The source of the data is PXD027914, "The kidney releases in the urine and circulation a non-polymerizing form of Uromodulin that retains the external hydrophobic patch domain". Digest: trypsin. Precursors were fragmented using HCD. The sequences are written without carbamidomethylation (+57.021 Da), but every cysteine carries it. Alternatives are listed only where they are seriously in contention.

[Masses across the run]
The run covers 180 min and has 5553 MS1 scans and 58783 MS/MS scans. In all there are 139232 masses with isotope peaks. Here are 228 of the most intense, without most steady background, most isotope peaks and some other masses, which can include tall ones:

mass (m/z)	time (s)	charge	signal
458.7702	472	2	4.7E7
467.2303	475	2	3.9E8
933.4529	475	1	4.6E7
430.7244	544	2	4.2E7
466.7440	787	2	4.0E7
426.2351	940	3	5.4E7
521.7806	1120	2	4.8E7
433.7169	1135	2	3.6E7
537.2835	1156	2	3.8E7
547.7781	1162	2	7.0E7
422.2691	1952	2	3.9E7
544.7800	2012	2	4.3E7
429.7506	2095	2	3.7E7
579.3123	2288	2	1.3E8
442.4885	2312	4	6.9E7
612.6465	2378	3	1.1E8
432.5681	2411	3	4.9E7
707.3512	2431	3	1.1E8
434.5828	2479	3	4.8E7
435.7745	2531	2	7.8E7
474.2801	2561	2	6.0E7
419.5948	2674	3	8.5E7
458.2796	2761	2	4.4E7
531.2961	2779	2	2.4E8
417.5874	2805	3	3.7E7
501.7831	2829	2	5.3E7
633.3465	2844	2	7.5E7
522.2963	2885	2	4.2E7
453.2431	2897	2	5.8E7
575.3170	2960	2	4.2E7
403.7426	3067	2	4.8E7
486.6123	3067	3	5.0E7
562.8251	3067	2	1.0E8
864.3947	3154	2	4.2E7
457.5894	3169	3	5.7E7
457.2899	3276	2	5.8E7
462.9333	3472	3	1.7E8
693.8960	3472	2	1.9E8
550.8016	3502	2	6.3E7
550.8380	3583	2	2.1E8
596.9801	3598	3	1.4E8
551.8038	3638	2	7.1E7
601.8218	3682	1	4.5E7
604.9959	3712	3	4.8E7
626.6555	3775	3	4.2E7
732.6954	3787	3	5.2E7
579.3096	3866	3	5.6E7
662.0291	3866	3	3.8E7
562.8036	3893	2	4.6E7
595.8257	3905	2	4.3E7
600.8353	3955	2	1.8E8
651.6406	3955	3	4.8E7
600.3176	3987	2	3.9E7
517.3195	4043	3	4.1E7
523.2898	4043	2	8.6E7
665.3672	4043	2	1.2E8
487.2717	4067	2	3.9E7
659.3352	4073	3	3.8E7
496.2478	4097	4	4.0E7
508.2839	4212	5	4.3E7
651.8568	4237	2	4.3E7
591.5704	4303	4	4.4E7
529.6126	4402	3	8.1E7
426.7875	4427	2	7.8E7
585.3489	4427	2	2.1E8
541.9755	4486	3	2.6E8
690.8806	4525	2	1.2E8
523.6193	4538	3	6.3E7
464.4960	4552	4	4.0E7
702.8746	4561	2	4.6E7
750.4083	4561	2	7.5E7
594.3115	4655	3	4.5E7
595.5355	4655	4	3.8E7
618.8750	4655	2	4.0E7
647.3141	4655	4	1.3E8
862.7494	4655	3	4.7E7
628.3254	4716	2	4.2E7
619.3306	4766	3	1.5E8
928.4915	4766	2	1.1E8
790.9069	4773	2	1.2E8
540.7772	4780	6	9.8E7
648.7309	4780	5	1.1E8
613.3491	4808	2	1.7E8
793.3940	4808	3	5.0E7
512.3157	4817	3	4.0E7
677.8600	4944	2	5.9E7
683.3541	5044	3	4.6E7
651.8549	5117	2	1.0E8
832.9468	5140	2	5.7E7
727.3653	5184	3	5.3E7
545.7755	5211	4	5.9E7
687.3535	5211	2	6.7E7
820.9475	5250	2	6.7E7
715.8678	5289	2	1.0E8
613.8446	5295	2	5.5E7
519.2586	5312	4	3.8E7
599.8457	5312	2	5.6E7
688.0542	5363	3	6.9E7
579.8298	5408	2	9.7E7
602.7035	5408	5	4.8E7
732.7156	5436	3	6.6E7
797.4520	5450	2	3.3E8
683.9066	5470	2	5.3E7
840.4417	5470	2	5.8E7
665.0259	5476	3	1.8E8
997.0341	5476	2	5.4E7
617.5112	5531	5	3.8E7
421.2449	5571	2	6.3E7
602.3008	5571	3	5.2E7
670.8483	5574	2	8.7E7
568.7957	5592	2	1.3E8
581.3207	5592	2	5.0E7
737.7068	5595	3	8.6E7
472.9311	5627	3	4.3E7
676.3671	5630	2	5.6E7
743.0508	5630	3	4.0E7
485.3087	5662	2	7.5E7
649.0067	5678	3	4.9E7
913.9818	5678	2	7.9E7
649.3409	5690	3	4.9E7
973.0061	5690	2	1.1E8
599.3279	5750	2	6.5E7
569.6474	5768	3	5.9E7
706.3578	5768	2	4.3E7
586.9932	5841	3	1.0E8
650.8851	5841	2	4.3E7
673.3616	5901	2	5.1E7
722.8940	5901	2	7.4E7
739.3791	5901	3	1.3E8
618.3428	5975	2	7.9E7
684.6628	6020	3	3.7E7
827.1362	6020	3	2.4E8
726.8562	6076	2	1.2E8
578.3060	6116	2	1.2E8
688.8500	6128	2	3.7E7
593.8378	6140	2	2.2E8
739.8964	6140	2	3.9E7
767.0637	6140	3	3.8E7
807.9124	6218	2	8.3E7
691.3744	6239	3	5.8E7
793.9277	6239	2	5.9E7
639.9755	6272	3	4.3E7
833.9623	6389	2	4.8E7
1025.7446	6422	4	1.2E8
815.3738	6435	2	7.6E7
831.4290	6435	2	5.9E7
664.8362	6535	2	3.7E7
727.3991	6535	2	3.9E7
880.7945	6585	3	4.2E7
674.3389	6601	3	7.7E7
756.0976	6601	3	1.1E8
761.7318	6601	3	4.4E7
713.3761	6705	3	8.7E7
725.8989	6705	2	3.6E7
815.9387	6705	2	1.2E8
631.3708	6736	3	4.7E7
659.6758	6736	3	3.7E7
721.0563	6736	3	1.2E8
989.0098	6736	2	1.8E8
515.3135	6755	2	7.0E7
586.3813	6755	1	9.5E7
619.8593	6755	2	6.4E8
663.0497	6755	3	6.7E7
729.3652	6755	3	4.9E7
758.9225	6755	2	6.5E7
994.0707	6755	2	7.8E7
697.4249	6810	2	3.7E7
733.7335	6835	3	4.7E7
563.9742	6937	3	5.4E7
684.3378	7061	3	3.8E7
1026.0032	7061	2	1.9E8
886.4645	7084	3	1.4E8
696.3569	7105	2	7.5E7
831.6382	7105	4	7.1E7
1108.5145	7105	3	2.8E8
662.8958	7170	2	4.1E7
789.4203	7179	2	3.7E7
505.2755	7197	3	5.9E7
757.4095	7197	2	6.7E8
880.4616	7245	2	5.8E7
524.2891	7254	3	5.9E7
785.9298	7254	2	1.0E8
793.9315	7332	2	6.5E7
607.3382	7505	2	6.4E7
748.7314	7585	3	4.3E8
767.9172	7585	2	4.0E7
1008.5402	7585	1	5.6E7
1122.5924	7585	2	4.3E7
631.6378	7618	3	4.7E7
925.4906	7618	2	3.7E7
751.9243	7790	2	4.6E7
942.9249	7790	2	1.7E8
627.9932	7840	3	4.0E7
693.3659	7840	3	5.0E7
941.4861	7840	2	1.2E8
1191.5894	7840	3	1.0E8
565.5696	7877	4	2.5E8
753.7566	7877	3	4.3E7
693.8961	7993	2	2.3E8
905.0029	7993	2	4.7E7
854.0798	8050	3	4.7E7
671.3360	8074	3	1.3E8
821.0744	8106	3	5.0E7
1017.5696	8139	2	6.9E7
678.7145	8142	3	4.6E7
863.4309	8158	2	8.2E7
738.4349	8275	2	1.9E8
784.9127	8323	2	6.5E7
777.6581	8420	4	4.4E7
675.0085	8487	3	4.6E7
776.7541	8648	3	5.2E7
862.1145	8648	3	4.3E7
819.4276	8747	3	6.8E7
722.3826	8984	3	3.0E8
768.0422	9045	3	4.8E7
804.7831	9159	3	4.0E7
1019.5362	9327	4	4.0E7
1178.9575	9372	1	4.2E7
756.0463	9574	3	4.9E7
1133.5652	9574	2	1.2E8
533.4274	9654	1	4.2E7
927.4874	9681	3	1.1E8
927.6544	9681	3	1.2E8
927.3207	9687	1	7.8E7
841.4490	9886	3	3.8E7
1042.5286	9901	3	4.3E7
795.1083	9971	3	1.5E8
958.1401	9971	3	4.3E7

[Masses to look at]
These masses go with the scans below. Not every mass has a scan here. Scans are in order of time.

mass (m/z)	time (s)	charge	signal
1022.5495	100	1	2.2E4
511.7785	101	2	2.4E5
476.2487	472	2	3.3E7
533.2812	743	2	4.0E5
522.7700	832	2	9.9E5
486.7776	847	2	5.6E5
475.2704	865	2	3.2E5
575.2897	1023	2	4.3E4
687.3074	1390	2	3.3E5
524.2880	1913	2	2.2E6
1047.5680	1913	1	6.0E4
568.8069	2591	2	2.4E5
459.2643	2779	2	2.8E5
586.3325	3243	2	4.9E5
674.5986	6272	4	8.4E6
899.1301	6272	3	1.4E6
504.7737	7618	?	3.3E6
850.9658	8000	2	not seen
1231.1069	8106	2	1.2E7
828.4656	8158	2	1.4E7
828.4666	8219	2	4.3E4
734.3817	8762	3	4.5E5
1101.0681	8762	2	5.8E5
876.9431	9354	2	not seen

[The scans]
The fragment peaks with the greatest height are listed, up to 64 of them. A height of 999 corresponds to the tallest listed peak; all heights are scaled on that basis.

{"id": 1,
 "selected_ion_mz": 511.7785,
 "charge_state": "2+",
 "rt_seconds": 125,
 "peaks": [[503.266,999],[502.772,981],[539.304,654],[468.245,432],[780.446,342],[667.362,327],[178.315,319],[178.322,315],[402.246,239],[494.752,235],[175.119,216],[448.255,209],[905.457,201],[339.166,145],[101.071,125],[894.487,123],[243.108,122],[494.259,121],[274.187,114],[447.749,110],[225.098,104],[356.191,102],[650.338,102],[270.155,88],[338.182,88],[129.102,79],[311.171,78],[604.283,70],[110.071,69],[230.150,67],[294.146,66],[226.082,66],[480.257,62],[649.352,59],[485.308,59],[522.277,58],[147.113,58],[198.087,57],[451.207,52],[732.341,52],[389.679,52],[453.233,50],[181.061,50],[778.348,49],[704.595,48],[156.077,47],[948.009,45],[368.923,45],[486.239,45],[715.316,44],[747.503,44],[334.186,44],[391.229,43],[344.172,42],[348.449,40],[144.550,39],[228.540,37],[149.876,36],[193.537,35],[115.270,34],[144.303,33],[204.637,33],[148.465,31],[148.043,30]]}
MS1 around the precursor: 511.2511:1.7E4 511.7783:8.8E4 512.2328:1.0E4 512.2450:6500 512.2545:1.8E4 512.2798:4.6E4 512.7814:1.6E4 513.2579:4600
Candidate: QNLQHQVR
Reliability: firm
Next best: -
Peak labels:
  175.119 y1+
  274.187 y2+
  402.246 y3+
  539.304 y4+
  270.155 y4++
  667.362 y5+
  334.186 y5++
  780.446 y6+
  894.487 y7+
  447.749 y7++
  243.108 b2+
  356.191 b3+
  522.277 y4-NH3+
  650.338 y5-NH3+
  225.098 b2-H2O+
  226.082 b2-NH3+
  338.182 b3-H2O+
  339.166 b3-NH3+
  604.283 b5-NH3+
  732.341 b6-NH3+
  101.071 a1+
  502.772 precursor-H2O++
  503.266 precursor-NH3++
  110.071 H immonium

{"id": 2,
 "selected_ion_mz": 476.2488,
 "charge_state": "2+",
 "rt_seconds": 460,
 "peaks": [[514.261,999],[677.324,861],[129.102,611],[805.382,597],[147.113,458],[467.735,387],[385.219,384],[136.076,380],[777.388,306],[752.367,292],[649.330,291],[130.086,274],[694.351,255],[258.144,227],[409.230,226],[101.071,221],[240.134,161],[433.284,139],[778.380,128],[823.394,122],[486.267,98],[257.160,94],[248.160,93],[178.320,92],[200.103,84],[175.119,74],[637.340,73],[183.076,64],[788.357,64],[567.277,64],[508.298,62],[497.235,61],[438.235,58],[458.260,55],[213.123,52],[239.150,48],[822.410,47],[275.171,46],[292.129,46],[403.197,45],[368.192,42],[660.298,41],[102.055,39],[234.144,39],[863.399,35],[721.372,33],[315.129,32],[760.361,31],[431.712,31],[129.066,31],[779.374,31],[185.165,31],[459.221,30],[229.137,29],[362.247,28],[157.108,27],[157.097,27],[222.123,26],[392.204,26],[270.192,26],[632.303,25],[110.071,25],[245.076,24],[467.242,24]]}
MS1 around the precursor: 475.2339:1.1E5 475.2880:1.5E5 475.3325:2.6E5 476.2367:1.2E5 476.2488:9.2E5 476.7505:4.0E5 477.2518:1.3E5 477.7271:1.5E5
Candidate: RLDEYQK
Reliability: firm
Next best: -
Peak labels:
  147.113 y1+
  275.171 y2+
  438.235 y3+
  567.277 y4+
  270.192 b2+
  385.219 b3+
  514.261 b4+
  677.324 b5+
  805.382 b6+
  403.197 b6++
  129.102 y1-H2O+
  130.086 y1-NH3+
  257.160 y2-H2O+
  258.144 y2-NH3+
  368.192 b3-NH3+
  497.235 b4-NH3+
  660.298 b5-NH3+
  788.357 b6-NH3+
  486.267 a4+
  649.330 a5+
  777.388 a6+
  467.242 precursor-H2O++
  467.735 precursor-NH3++
  245.076 int(DE)
  292.129 int(YQ)
  101.071 Q immonium
  102.055 E immonium
  136.076 Y immonium

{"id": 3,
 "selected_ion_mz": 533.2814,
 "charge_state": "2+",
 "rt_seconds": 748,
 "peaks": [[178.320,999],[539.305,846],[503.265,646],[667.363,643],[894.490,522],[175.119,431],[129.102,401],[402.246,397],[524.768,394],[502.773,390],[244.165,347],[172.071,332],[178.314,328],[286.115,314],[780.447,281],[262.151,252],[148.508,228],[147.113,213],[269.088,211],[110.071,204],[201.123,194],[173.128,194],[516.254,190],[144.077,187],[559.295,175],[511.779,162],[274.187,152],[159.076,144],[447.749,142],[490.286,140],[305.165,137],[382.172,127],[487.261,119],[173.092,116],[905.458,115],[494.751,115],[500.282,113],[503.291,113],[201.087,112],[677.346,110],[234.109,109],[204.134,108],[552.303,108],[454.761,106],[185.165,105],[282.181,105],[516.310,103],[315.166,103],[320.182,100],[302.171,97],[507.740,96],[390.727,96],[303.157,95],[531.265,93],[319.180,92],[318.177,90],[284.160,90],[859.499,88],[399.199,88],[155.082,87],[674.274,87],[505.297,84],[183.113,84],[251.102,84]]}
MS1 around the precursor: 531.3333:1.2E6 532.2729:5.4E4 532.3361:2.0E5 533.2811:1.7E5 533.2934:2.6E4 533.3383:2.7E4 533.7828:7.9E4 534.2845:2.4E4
Relative to scan 1, this peptide measures about 43.01 Da heavier. Shared peaks include scan 1's y1+, y2+, y3+, y4+, y5+, y6+, y7+ and y7++. Shifted by that mass: that scan's b2+ to 286.115, b3+ to 399.199.
Candidate: (carb)-QNLQHQVR
Reliability: good
Next best: -
Peak labels:
  175.119 y1+
  274.187 y2+
  402.246 y3+
  539.305 y4+
  667.363 y5+
  780.447 y6+
  390.727 y6++
  894.490 y7+
  447.749 y7++
  172.071 b1+
  286.115 b2+
  399.199 b3+
  269.088 b2-NH3+
  382.172 b3-NH3+
  144.077 a1+
  524.768 precursor-NH3++
  110.071 H immonium

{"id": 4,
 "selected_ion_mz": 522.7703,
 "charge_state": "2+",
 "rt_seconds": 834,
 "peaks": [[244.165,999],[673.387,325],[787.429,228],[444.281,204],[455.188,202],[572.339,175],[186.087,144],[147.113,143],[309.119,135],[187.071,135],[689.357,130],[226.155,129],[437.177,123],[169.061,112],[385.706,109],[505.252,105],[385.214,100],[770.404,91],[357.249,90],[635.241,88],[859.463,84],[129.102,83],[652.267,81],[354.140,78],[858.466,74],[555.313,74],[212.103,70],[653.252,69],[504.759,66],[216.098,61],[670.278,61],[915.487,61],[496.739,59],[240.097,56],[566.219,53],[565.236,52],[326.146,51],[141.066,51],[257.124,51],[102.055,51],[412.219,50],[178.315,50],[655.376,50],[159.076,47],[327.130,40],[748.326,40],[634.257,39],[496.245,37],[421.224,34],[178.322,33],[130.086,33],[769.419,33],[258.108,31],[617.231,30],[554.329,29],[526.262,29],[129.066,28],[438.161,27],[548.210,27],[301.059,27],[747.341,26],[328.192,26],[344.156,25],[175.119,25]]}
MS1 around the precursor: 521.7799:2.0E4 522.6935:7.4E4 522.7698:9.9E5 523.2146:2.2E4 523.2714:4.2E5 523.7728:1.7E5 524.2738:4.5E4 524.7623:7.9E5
Candidate: EGANTQSLPK
Reliability: firm
Next best: -
Peak labels:
  147.113 y1+
  244.165 y2+
  357.249 y3+
  444.281 y4+
  572.339 y5+
  673.387 y6+
  787.429 y7+
  858.466 y8+
  915.487 y9+
  187.071 b2+
  258.108 b3+
  129.102 y1-H2O+
  130.086 y1-NH3+
  226.155 y2-H2O+
  554.329 y5-H2O+
  555.313 y5-NH3+
  655.376 y6-H2O+
  328.192 y6-H2O++
  769.419 y7-H2O+
  770.404 y7-NH3+
  385.214 y7-H2O++
  385.706 y7-NH3++
  421.224 y8-NH3++
  169.061 b2-H2O+
  240.097 b3-H2O+
  354.140 b4-H2O+
  455.188 b5-H2O+
  670.278 b7-H2O+
  102.055 a1+
  159.076 a2+
  129.066 int(GA)
  186.087 int(AN)
  216.098 int(NT)
  326.146 int(NTQ-H2O)
  344.156 int(NTQ)

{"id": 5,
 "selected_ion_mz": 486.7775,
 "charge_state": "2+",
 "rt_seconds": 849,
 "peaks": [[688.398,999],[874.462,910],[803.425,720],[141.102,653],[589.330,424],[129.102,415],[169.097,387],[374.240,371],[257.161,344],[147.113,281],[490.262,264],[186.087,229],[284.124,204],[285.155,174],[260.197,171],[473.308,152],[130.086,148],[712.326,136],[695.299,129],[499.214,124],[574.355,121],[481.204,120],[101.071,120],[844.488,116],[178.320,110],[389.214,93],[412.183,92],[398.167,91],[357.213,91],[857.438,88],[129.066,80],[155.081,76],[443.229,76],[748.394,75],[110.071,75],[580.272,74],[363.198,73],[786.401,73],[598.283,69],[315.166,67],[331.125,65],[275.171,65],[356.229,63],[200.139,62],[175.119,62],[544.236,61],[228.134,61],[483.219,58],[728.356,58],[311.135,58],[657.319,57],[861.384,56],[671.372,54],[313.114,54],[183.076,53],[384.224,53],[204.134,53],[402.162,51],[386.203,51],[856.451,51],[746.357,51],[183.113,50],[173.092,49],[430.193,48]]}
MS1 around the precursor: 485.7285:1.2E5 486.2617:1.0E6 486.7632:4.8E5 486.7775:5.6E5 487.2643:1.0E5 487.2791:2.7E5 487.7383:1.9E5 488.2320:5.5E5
Candidate: GAGVVVTNAGK
Reliability: firm
Next best: -
Peak labels:
  147.113 y1+
  204.134 y2+
  275.171 y3+
  389.214 y4+
  490.262 y5+
  589.330 y6+
  688.398 y7+
  844.488 y9+
  129.066 b2+
  186.087 b3+
  285.155 b4+
  384.224 b5+
  129.102 y1-H2O+
  130.086 y1-NH3+
  257.161 y3-H2O+
  671.372 y7-NH3+
  101.071 a2+
  356.229 a5+
  228.134 int(AGV)
  315.166 int(VTN)
  386.203 int(VTNA)

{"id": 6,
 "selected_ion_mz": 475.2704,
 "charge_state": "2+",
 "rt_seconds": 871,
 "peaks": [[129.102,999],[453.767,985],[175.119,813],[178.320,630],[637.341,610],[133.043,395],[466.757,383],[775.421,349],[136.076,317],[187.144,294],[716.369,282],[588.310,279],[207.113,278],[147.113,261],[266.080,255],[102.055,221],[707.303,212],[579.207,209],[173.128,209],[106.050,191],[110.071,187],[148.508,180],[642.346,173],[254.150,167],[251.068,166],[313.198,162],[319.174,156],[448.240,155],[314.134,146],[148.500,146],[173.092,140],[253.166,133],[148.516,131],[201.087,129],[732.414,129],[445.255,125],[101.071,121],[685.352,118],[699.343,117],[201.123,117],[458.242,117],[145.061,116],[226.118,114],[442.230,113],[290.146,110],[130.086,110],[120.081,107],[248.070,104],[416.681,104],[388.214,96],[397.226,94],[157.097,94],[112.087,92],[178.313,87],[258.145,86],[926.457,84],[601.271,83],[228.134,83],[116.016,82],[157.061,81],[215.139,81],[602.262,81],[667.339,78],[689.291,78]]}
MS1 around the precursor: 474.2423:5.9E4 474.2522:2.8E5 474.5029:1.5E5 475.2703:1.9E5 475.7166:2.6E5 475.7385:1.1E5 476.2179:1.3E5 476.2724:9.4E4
Candidate: (carb)-LRPLHDR
Reliability: fair
Next best: -
Peak labels:
  175.119 y1+
  290.146 y2+
  637.341 y5+
  319.174 y5++
  397.226 y6++
  157.097 b1+
  313.198 b2+
  775.421 b6+
  388.214 b6++
  253.166 b4-H2O++
  129.102 a1+
  466.757 precursor-NH3++
  110.071 H immonium
  112.087 R-NH3 immonium

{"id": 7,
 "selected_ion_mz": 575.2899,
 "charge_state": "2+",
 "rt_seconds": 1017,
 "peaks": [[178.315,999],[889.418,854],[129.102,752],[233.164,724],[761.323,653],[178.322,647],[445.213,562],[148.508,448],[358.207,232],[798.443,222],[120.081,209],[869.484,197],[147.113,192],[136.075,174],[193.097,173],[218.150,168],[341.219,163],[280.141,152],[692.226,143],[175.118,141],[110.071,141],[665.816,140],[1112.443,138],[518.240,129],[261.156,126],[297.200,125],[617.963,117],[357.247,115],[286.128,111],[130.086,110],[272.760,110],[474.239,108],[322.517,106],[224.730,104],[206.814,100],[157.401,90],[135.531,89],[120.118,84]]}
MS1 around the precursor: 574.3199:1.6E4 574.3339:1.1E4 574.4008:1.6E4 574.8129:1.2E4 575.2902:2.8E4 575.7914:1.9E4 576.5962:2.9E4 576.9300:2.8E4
Candidate: no confident match

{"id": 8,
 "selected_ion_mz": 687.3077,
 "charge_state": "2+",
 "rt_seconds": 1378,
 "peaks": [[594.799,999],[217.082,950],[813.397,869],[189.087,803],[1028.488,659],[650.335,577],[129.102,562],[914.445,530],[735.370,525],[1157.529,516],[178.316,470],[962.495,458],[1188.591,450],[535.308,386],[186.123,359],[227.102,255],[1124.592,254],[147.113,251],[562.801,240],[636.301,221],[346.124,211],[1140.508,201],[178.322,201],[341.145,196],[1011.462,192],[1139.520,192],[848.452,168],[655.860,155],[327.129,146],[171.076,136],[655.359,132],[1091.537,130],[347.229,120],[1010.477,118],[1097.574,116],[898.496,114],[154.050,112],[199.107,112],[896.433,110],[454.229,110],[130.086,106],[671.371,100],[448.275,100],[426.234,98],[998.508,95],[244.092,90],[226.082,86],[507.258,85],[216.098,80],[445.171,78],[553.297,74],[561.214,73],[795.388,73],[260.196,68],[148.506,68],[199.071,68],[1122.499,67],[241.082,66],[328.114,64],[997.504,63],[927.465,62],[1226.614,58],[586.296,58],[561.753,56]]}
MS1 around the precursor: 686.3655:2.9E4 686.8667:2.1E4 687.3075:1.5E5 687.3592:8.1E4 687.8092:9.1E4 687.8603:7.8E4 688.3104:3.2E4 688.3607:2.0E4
Candidate: SEENTYDSTSIK
Reliability: firm
Next best: -
Peak labels:
  147.113 y1+
  260.196 y2+
  347.229 y3+
  448.275 y4+
  535.308 y5+
  650.335 y6+
  813.397 y7+
  914.445 y8+
  1028.488 y9+
  1157.529 y10+
  217.082 b2+
  346.124 b3+
  561.214 b5+
  129.102 y1-H2O+
  130.086 y1-NH3+
  795.388 y7-H2O+
  896.433 y8-H2O+
  1010.477 y9-H2O+
  1011.462 y9-NH3+
  1139.520 y10-H2O+
  1140.508 y10-NH3+
  199.071 b2-H2O+
  328.114 b3-H2O+
  189.087 a2+
  216.098 int(NT)
  226.082 int(EN-H2O)
  244.092 int(EN)
Apparently also in the isolation window: GKPENIVENM(ox)VK/2 at m/z 687.36, with b2+ 186.123, y4+ 507.258, y5+ 636.301, y6+ 735.370, y7+ 848.452, y8+ 962.495, y9+ 1091.537, y10+ 1188.591

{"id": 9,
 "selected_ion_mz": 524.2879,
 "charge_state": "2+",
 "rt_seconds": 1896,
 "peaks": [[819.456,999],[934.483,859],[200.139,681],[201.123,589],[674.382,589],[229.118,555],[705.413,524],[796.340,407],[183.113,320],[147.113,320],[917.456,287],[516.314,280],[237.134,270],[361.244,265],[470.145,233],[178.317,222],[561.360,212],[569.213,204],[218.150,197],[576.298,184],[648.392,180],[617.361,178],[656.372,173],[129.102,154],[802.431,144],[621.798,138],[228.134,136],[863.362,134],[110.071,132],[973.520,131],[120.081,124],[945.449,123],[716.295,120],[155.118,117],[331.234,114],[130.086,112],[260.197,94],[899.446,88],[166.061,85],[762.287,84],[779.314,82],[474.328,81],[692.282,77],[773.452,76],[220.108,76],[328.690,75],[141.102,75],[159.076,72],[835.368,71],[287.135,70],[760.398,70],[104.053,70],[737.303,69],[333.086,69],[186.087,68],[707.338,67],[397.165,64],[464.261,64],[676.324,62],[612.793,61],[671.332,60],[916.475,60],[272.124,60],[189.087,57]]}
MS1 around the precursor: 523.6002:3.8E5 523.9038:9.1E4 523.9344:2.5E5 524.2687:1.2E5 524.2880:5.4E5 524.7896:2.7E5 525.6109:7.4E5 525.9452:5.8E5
Candidate: LDNGSSITIK
Reliability: firm
Next best: -
Peak labels:
  147.113 y1+
  260.197 y2+
  361.244 y3+
  474.328 y4+
  561.360 y5+
  648.392 y6+
  705.413 y7+
  819.456 y8+
  934.483 y9+
  229.118 b2+
  129.102 y1-H2O+
  130.086 y1-NH3+
  802.431 y8-NH3+
  916.475 y9-H2O+
  917.456 y9-NH3+
  201.123 a2+
Apparently also in the isolation window: NIVHCGDVGTGQIAK/3 at m/z 523.60, with y2+ 218.150, b2+ 228.134, y3+ 331.234, b4+ 464.261, y5+ 516.314, y6+ 617.361, y7+ 674.382, y8+ 773.452, b7+ 796.340

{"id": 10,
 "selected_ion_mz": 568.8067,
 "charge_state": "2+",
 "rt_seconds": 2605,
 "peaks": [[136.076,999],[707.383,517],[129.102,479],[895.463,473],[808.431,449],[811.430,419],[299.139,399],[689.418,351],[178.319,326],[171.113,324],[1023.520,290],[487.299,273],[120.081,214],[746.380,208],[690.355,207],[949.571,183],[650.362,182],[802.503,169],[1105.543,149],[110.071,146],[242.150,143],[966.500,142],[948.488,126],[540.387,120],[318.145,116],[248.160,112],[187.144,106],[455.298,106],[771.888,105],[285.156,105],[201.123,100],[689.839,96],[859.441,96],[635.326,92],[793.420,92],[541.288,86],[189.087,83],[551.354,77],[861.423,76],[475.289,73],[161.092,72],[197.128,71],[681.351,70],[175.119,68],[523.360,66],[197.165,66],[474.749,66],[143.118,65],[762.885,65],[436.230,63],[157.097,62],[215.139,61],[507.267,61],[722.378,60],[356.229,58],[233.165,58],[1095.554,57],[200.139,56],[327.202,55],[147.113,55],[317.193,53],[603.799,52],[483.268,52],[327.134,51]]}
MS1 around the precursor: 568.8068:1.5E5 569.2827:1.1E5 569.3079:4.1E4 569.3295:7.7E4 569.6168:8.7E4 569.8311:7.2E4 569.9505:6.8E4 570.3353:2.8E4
Candidate: LGASTGYGLAAR
Reliability: firm
Next best: -
Peak labels:
  175.119 y1+
  317.193 y3+
  487.299 y5+
  650.362 y6+
  707.383 y7+
  808.431 y8+
  895.463 y9+
  966.500 y10+
  1023.520 y11+
  171.113 b2+
  242.150 b3+
  690.355 y7-NH3+
  948.488 y10-H2O+
  474.749 y10-H2O++
  143.118 a2+
  161.092 int(ST-CO)
  189.087 int(ST)
  136.076 Y immonium

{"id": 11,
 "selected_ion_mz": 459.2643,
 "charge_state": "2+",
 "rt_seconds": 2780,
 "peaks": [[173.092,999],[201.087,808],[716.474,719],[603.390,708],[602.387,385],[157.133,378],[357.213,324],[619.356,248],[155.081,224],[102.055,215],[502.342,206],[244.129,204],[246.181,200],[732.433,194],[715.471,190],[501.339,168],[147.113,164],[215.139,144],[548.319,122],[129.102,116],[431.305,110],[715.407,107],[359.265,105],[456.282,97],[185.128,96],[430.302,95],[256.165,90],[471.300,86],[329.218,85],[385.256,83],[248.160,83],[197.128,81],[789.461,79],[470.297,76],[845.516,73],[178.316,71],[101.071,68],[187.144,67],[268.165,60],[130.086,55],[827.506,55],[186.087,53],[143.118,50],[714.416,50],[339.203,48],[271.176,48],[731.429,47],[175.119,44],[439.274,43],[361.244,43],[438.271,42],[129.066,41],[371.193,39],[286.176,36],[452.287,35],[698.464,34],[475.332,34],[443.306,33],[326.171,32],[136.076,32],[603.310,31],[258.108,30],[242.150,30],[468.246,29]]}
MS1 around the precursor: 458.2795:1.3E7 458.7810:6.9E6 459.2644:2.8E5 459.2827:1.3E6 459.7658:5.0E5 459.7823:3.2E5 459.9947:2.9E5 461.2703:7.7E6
Candidate: GAGLAYPIR
Reliability: good
Next best: -
Peak labels:
  175.119 y1+
  385.256 y3+
  548.319 y4+
  619.356 y5+
  732.433 y6+
  789.461 y7+
  129.066 b2+
  186.087 b3+
  271.176 y2-NH3+
  715.407 y6-NH3+
  101.071 a2+
  136.076 Y immonium

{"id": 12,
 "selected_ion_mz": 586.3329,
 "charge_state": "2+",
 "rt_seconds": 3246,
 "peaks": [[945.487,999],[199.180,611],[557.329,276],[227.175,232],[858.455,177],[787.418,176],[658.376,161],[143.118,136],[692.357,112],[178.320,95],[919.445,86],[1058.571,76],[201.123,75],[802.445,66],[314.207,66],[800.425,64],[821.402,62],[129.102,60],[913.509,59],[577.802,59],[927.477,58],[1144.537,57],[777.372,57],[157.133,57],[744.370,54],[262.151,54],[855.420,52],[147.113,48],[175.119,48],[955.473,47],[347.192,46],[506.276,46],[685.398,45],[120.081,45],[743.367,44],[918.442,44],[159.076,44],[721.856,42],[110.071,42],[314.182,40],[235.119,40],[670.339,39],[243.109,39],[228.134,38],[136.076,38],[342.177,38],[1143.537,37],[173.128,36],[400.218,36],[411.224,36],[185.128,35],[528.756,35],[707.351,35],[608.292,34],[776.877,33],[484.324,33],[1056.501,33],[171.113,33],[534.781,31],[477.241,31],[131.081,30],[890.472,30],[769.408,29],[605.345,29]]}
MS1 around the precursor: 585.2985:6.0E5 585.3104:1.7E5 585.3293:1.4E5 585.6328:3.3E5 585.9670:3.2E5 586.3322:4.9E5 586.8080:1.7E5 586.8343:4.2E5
Candidate: LLSAETPLAEK
Reliability: firm
Next best: -
Peak labels:
  147.113 y1+
  347.192 y3+
  557.329 y5+
  658.376 y6+
  787.418 y7+
  858.455 y8+
  945.487 y9+
  1058.571 y10+
  227.175 b2+
  314.207 b3+
  129.102 y1-H2O+
  769.408 y7-H2O+
  927.477 y9-H2O+
  199.180 a2+
  131.081 int(SA-CO)
  157.133 int(LA-CO)
  159.076 int(SA)
  173.128 int(LS-CO)
  185.128 int(LA)
  201.123 int(LS)
  411.224 int(PLAE)

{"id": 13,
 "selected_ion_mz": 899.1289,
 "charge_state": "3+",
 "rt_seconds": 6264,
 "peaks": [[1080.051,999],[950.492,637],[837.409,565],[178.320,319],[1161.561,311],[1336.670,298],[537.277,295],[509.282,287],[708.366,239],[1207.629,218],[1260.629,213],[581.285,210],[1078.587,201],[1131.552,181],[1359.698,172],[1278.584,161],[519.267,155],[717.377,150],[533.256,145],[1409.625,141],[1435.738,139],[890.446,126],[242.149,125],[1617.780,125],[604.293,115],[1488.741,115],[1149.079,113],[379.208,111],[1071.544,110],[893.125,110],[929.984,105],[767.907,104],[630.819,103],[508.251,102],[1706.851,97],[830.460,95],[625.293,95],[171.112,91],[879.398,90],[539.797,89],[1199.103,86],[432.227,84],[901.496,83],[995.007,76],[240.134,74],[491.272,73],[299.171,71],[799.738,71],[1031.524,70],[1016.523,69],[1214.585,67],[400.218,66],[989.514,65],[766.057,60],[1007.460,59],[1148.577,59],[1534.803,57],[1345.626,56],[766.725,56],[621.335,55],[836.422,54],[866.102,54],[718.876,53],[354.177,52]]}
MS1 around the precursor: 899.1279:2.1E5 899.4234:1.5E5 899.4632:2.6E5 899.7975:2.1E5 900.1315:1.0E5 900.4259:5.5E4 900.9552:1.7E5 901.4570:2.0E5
Candidate: VAQTHPGAQVGDVVEEKIESIEFGR
Reliability: firm
Next best: -
Peak labels:
  379.208 y3+
  508.251 y4+
  621.335 y5+
  708.366 y6+
  837.409 y7+
  950.492 y8+
  1078.587 y9+
  539.797 y9++
  1207.629 y10+
  1336.670 y11+
  1435.738 y12+
  1534.803 y13+
  767.907 y13++
  1706.851 y15+
  1031.524 y19++
  1080.051 y20++
  1148.577 y21++
  1199.103 y22++
  799.738 y22+++
  866.102 y24+++
  171.112 b2+
  299.171 b3+
  400.218 b4+
  537.277 b5+
  890.446 b9+
  989.514 b10+
  1161.561 b12+
  581.285 b12++
  1260.629 b13+
  630.819 b13++
  1359.698 b14+
  1488.741 b15+
  1617.780 b16+
  929.984 b18++
  1071.544 y20-NH3++
  519.267 b5-H2O+
  509.282 a5+
  893.125 precursor-H2O+++
  354.177 int(PGAQ)
  1149.079 y21++ isotope

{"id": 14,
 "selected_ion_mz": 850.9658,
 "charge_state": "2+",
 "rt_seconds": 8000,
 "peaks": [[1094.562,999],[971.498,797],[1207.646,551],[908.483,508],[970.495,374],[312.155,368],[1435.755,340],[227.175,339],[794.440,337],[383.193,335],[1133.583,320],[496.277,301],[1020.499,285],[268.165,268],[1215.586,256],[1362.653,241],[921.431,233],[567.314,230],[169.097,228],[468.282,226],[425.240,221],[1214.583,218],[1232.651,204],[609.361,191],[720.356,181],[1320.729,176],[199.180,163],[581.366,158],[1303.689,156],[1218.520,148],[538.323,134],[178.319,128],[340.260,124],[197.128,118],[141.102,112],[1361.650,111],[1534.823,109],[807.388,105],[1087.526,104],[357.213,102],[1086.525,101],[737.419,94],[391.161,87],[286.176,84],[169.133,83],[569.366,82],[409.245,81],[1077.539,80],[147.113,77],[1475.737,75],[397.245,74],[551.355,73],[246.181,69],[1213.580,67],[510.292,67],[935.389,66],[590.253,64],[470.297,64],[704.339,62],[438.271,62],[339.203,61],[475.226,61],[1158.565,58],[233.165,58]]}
Candidate: no confident match
Some peaks fit a peptide that may have been co-isolated: APVDLLWNGGIGTYVK/2 at m/z 851.96, with y1+ 147.113, b2+ 169.097, y2+ 246.181, b3+ 268.165, b4+ 383.193, y3+ 409.245, b5+ 496.277, y4+ 510.292, y5+ 567.314, b6+ 609.361, y7+ 737.419, y8+ 794.440, y9+ 908.483, y10+ 1094.562, y11+ 1207.646, y12+ 1320.729, y13+ 1435.755, y14+ 1534.823

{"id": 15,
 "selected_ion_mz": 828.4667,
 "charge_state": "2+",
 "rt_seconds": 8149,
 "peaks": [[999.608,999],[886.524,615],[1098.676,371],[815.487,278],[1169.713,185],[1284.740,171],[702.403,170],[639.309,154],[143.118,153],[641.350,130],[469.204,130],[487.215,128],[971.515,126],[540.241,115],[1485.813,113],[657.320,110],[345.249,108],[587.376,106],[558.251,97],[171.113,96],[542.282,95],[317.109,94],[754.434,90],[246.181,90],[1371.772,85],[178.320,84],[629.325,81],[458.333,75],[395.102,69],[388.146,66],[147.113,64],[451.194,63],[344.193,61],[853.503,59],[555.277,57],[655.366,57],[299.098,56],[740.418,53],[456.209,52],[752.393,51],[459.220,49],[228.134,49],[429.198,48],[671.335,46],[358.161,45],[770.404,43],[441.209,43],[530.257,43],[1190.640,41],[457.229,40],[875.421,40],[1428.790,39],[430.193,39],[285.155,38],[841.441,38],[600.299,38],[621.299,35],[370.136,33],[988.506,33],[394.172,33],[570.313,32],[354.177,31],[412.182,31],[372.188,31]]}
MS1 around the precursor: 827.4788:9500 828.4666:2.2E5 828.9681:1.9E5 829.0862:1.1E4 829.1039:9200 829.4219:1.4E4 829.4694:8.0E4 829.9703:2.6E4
Candidate: GLGGSDAVLALDEIVVK
Reliability: tentative
Next best: GLGGSDAVLALDELVVK, tentative
I/L variants: identical fragment masses.
Peak labels for the first candidate:
  147.113 y1+
  246.181 y2+
  345.249 y3+
  458.333 y4+
  587.376 y5+
  702.403 y6+
  815.487 y7+
  886.524 y8+
  999.608 y9+
  1098.676 y10+
  1169.713 y11+
  1284.740 y12+
  1371.772 y13+
  1428.790 y14+
  1485.813 y15+
  171.113 b2+
  228.134 b3+
  285.155 b4+
  372.188 b5+
  487.215 b6+
  558.251 b7+
  657.320 b8+
  770.404 b9+
  841.441 b10+
  354.177 b5-H2O+
  469.204 b6-H2O+
  540.241 b7-H2O+
  639.309 b8-H2O+
  752.393 b9-H2O+
  143.118 a2+
  344.193 a5+
  459.220 a6+
  530.257 a7+
  629.325 a8+
  317.109 int(GGSD)
  358.161 int(LDE)
  429.198 int(ALDE)
  457.229 int(DEIV)

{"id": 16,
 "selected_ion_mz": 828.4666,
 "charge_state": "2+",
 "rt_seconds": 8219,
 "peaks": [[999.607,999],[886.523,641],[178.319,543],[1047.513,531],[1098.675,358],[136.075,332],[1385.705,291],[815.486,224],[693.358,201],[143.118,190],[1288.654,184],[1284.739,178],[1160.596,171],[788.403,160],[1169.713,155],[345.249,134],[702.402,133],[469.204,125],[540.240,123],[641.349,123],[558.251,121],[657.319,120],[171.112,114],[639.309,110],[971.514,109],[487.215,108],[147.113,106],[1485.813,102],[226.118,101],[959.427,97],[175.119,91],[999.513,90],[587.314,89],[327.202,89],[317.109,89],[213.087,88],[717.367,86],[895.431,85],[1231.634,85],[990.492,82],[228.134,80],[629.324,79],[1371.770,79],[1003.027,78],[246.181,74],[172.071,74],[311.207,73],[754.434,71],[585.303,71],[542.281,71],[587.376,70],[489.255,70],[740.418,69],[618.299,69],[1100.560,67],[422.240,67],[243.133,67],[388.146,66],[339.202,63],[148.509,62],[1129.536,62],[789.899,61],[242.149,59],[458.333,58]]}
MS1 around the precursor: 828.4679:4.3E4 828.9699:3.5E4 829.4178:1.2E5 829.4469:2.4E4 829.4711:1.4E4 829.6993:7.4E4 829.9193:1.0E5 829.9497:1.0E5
Candidate: GLGGSDAVLALDEIVVK
Reliability: tentative
Next best: GLGGSDAVLALDELVVK, tentative
I/L variants: identical fragment masses.
Peak labels for the first candidate:
  147.113 y1+
  246.181 y2+
  345.249 y3+
  458.333 y4+
  587.376 y5+
  702.402 y6+
  815.486 y7+
  886.523 y8+
  999.607 y9+
  1098.675 y10+
  1169.713 y11+
  1284.739 y12+
  1371.770 y13+
  1485.813 y15+
  171.112 b2+
  228.134 b3+
  487.215 b6+
  558.251 b7+
  657.319 b8+
  469.204 b6-H2O+
  540.240 b7-H2O+
  639.309 b8-H2O+
  143.118 a2+
  629.324 a8+
  243.133 int(EI)
  317.109 int(GGSD)

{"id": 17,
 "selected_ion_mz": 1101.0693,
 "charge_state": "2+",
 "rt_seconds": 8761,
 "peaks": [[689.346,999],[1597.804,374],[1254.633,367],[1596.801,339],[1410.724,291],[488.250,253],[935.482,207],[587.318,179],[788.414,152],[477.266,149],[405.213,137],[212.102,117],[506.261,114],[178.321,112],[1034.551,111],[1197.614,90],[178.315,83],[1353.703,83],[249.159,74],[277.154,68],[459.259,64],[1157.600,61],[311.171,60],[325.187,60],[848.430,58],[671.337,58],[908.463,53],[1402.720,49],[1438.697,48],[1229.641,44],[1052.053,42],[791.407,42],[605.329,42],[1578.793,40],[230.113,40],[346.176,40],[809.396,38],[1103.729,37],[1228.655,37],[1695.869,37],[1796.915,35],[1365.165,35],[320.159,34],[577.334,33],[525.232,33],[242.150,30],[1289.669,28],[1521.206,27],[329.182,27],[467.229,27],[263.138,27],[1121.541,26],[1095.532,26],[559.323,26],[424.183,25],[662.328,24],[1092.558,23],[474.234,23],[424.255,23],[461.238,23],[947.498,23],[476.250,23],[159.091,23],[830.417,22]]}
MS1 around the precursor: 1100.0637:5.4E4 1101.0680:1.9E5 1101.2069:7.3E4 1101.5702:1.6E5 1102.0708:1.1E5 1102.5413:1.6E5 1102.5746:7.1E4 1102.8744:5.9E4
Candidate: YIQTVWGVGYVFVPDGTATK
Reliability: firm
Next best: -
Peak labels:
  477.266 y5+
  689.346 y7+
  788.414 y8+
  935.482 y9+
  1034.551 y10+
  1197.614 y11+
  1254.633 y12+
  1353.703 y13+
  1410.724 y14+
  1596.801 y15+
  1695.869 y16+
  1796.915 y17+
  277.154 b2+
  405.213 b3+
  506.261 b4+
  605.329 b5+
  791.407 b6+
  848.430 b7+
  947.498 b8+
  459.259 y5-H2O+
  671.337 y7-H2O+
  1578.793 y15-H2O+
  488.250 b4-H2O+
  587.318 b5-H2O+
  830.417 b7-H2O+
  249.159 a2+
  577.334 a5+
  1092.558 precursor-NH3++
  212.102 int(QT-H2O)
  230.113 int(QT)
  242.150 int(IQ)
  263.138 int(YV)
  311.171 int(QTV-H2O)
  320.159 int(VGY)
  329.182 int(QTV)
  467.229 int(GYVF)
  159.091 W immonium
  1597.804 y15+ isotope

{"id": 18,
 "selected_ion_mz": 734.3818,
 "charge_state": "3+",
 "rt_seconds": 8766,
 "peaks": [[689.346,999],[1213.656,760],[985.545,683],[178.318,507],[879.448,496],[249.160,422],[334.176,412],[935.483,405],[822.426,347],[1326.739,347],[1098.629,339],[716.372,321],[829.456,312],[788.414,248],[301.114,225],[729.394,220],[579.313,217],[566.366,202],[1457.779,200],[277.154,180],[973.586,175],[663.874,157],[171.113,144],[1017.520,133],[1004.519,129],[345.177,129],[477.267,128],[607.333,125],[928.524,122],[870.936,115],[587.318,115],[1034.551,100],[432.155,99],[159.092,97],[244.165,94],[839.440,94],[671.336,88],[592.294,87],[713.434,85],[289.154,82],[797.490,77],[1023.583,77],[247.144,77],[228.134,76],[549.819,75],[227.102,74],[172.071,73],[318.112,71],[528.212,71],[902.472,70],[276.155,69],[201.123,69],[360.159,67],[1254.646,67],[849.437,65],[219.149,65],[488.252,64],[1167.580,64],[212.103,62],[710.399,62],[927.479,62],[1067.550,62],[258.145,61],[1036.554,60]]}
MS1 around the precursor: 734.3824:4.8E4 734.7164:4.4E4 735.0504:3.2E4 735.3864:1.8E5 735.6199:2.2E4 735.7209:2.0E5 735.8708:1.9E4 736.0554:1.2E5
The same neutral mass as scan 17, at another charge and at about the same time. Shared peaks include scan 17's b2+, y5+, y7+, y8+, y9+, y10+ and y12+.
Candidate: YIQTVWGVGYVFVPDGTATK
Reliability: good
Next best: -
Peak labels:
  477.267 y5+
  592.294 y6+
  689.346 y7+
  345.177 y7++
  788.414 y8+
  935.483 y9+
  1034.551 y10+
  1254.646 y12+
  277.154 b2+
  1004.519 b9+
  1167.580 b10+
  671.336 y7-H2O+
  1017.520 y10-NH3+
  839.440 y16-H2O++
  488.252 b4-H2O+
  587.318 b5-H2O+
  249.160 a2+
  159.092 W immonium

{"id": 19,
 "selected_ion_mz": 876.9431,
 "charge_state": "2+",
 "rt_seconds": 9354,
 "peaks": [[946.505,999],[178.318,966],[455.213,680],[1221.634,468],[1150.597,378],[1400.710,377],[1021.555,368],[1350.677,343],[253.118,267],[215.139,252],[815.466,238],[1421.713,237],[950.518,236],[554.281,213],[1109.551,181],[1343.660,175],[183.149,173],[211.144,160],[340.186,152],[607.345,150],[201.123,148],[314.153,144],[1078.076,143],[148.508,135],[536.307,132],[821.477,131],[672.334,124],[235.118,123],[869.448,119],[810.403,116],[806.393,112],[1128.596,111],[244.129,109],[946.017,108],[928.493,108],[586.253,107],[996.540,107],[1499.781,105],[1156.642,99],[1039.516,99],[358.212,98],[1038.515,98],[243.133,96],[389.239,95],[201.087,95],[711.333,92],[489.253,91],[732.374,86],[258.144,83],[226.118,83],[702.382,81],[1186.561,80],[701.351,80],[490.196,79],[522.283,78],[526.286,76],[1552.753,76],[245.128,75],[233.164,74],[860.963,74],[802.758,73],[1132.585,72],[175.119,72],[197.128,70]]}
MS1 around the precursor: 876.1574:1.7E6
Candidate: ISMAEAEAETIAFLEK
Reliability: firm
Next best: -
Peak labels:
  389.239 y3+
  536.307 y4+
  607.345 y5+
  821.477 y7+
  950.518 y8+
  1021.555 y9+
  1150.597 y10+
  1221.634 y11+
  1350.677 y12+
  1421.713 y13+
  1552.753 y14+
  201.123 b2+
  258.144 y2-H2O+
  1132.585 y10-H2O+
  314.153 b3-H2O+

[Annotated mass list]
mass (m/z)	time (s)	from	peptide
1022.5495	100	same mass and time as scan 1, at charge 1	QNLQHQVR
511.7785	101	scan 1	QNLQHQVR
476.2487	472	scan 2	RLDEYQK
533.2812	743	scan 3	(carb)-QNLQHQVR
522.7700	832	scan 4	EGANTQSLPK
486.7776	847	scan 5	GAGVVVTNAGK
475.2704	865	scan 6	(carb)-LRPLHDR (uncertain)
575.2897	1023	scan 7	unlabelled
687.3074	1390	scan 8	SEENTYDSTSIK
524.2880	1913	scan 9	LDNGSSITIK
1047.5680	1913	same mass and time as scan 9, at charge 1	LDNGSSITIK
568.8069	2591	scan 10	LGASTGYGLAAR
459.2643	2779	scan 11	GAGLAYPIR
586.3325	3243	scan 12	LLSAETPLAEK
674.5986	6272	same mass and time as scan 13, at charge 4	VAQTHPGAQVGDVVEEKIESIEFGR
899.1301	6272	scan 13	VAQTHPGAQVGDVVEEKIESIEFGR
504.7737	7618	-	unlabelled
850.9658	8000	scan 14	unlabelled
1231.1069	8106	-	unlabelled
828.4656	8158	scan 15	GLGGSDAVLALDEIVVK (I or L uncertain)
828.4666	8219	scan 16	GLGGSDAVLALDEIVVK (I or L uncertain)
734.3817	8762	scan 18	YIQTVWGVGYVFVPDGTATK
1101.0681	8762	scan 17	YIQTVWGVGYVFVPDGTATK
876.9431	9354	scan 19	ISMAEAEAETIAFLEK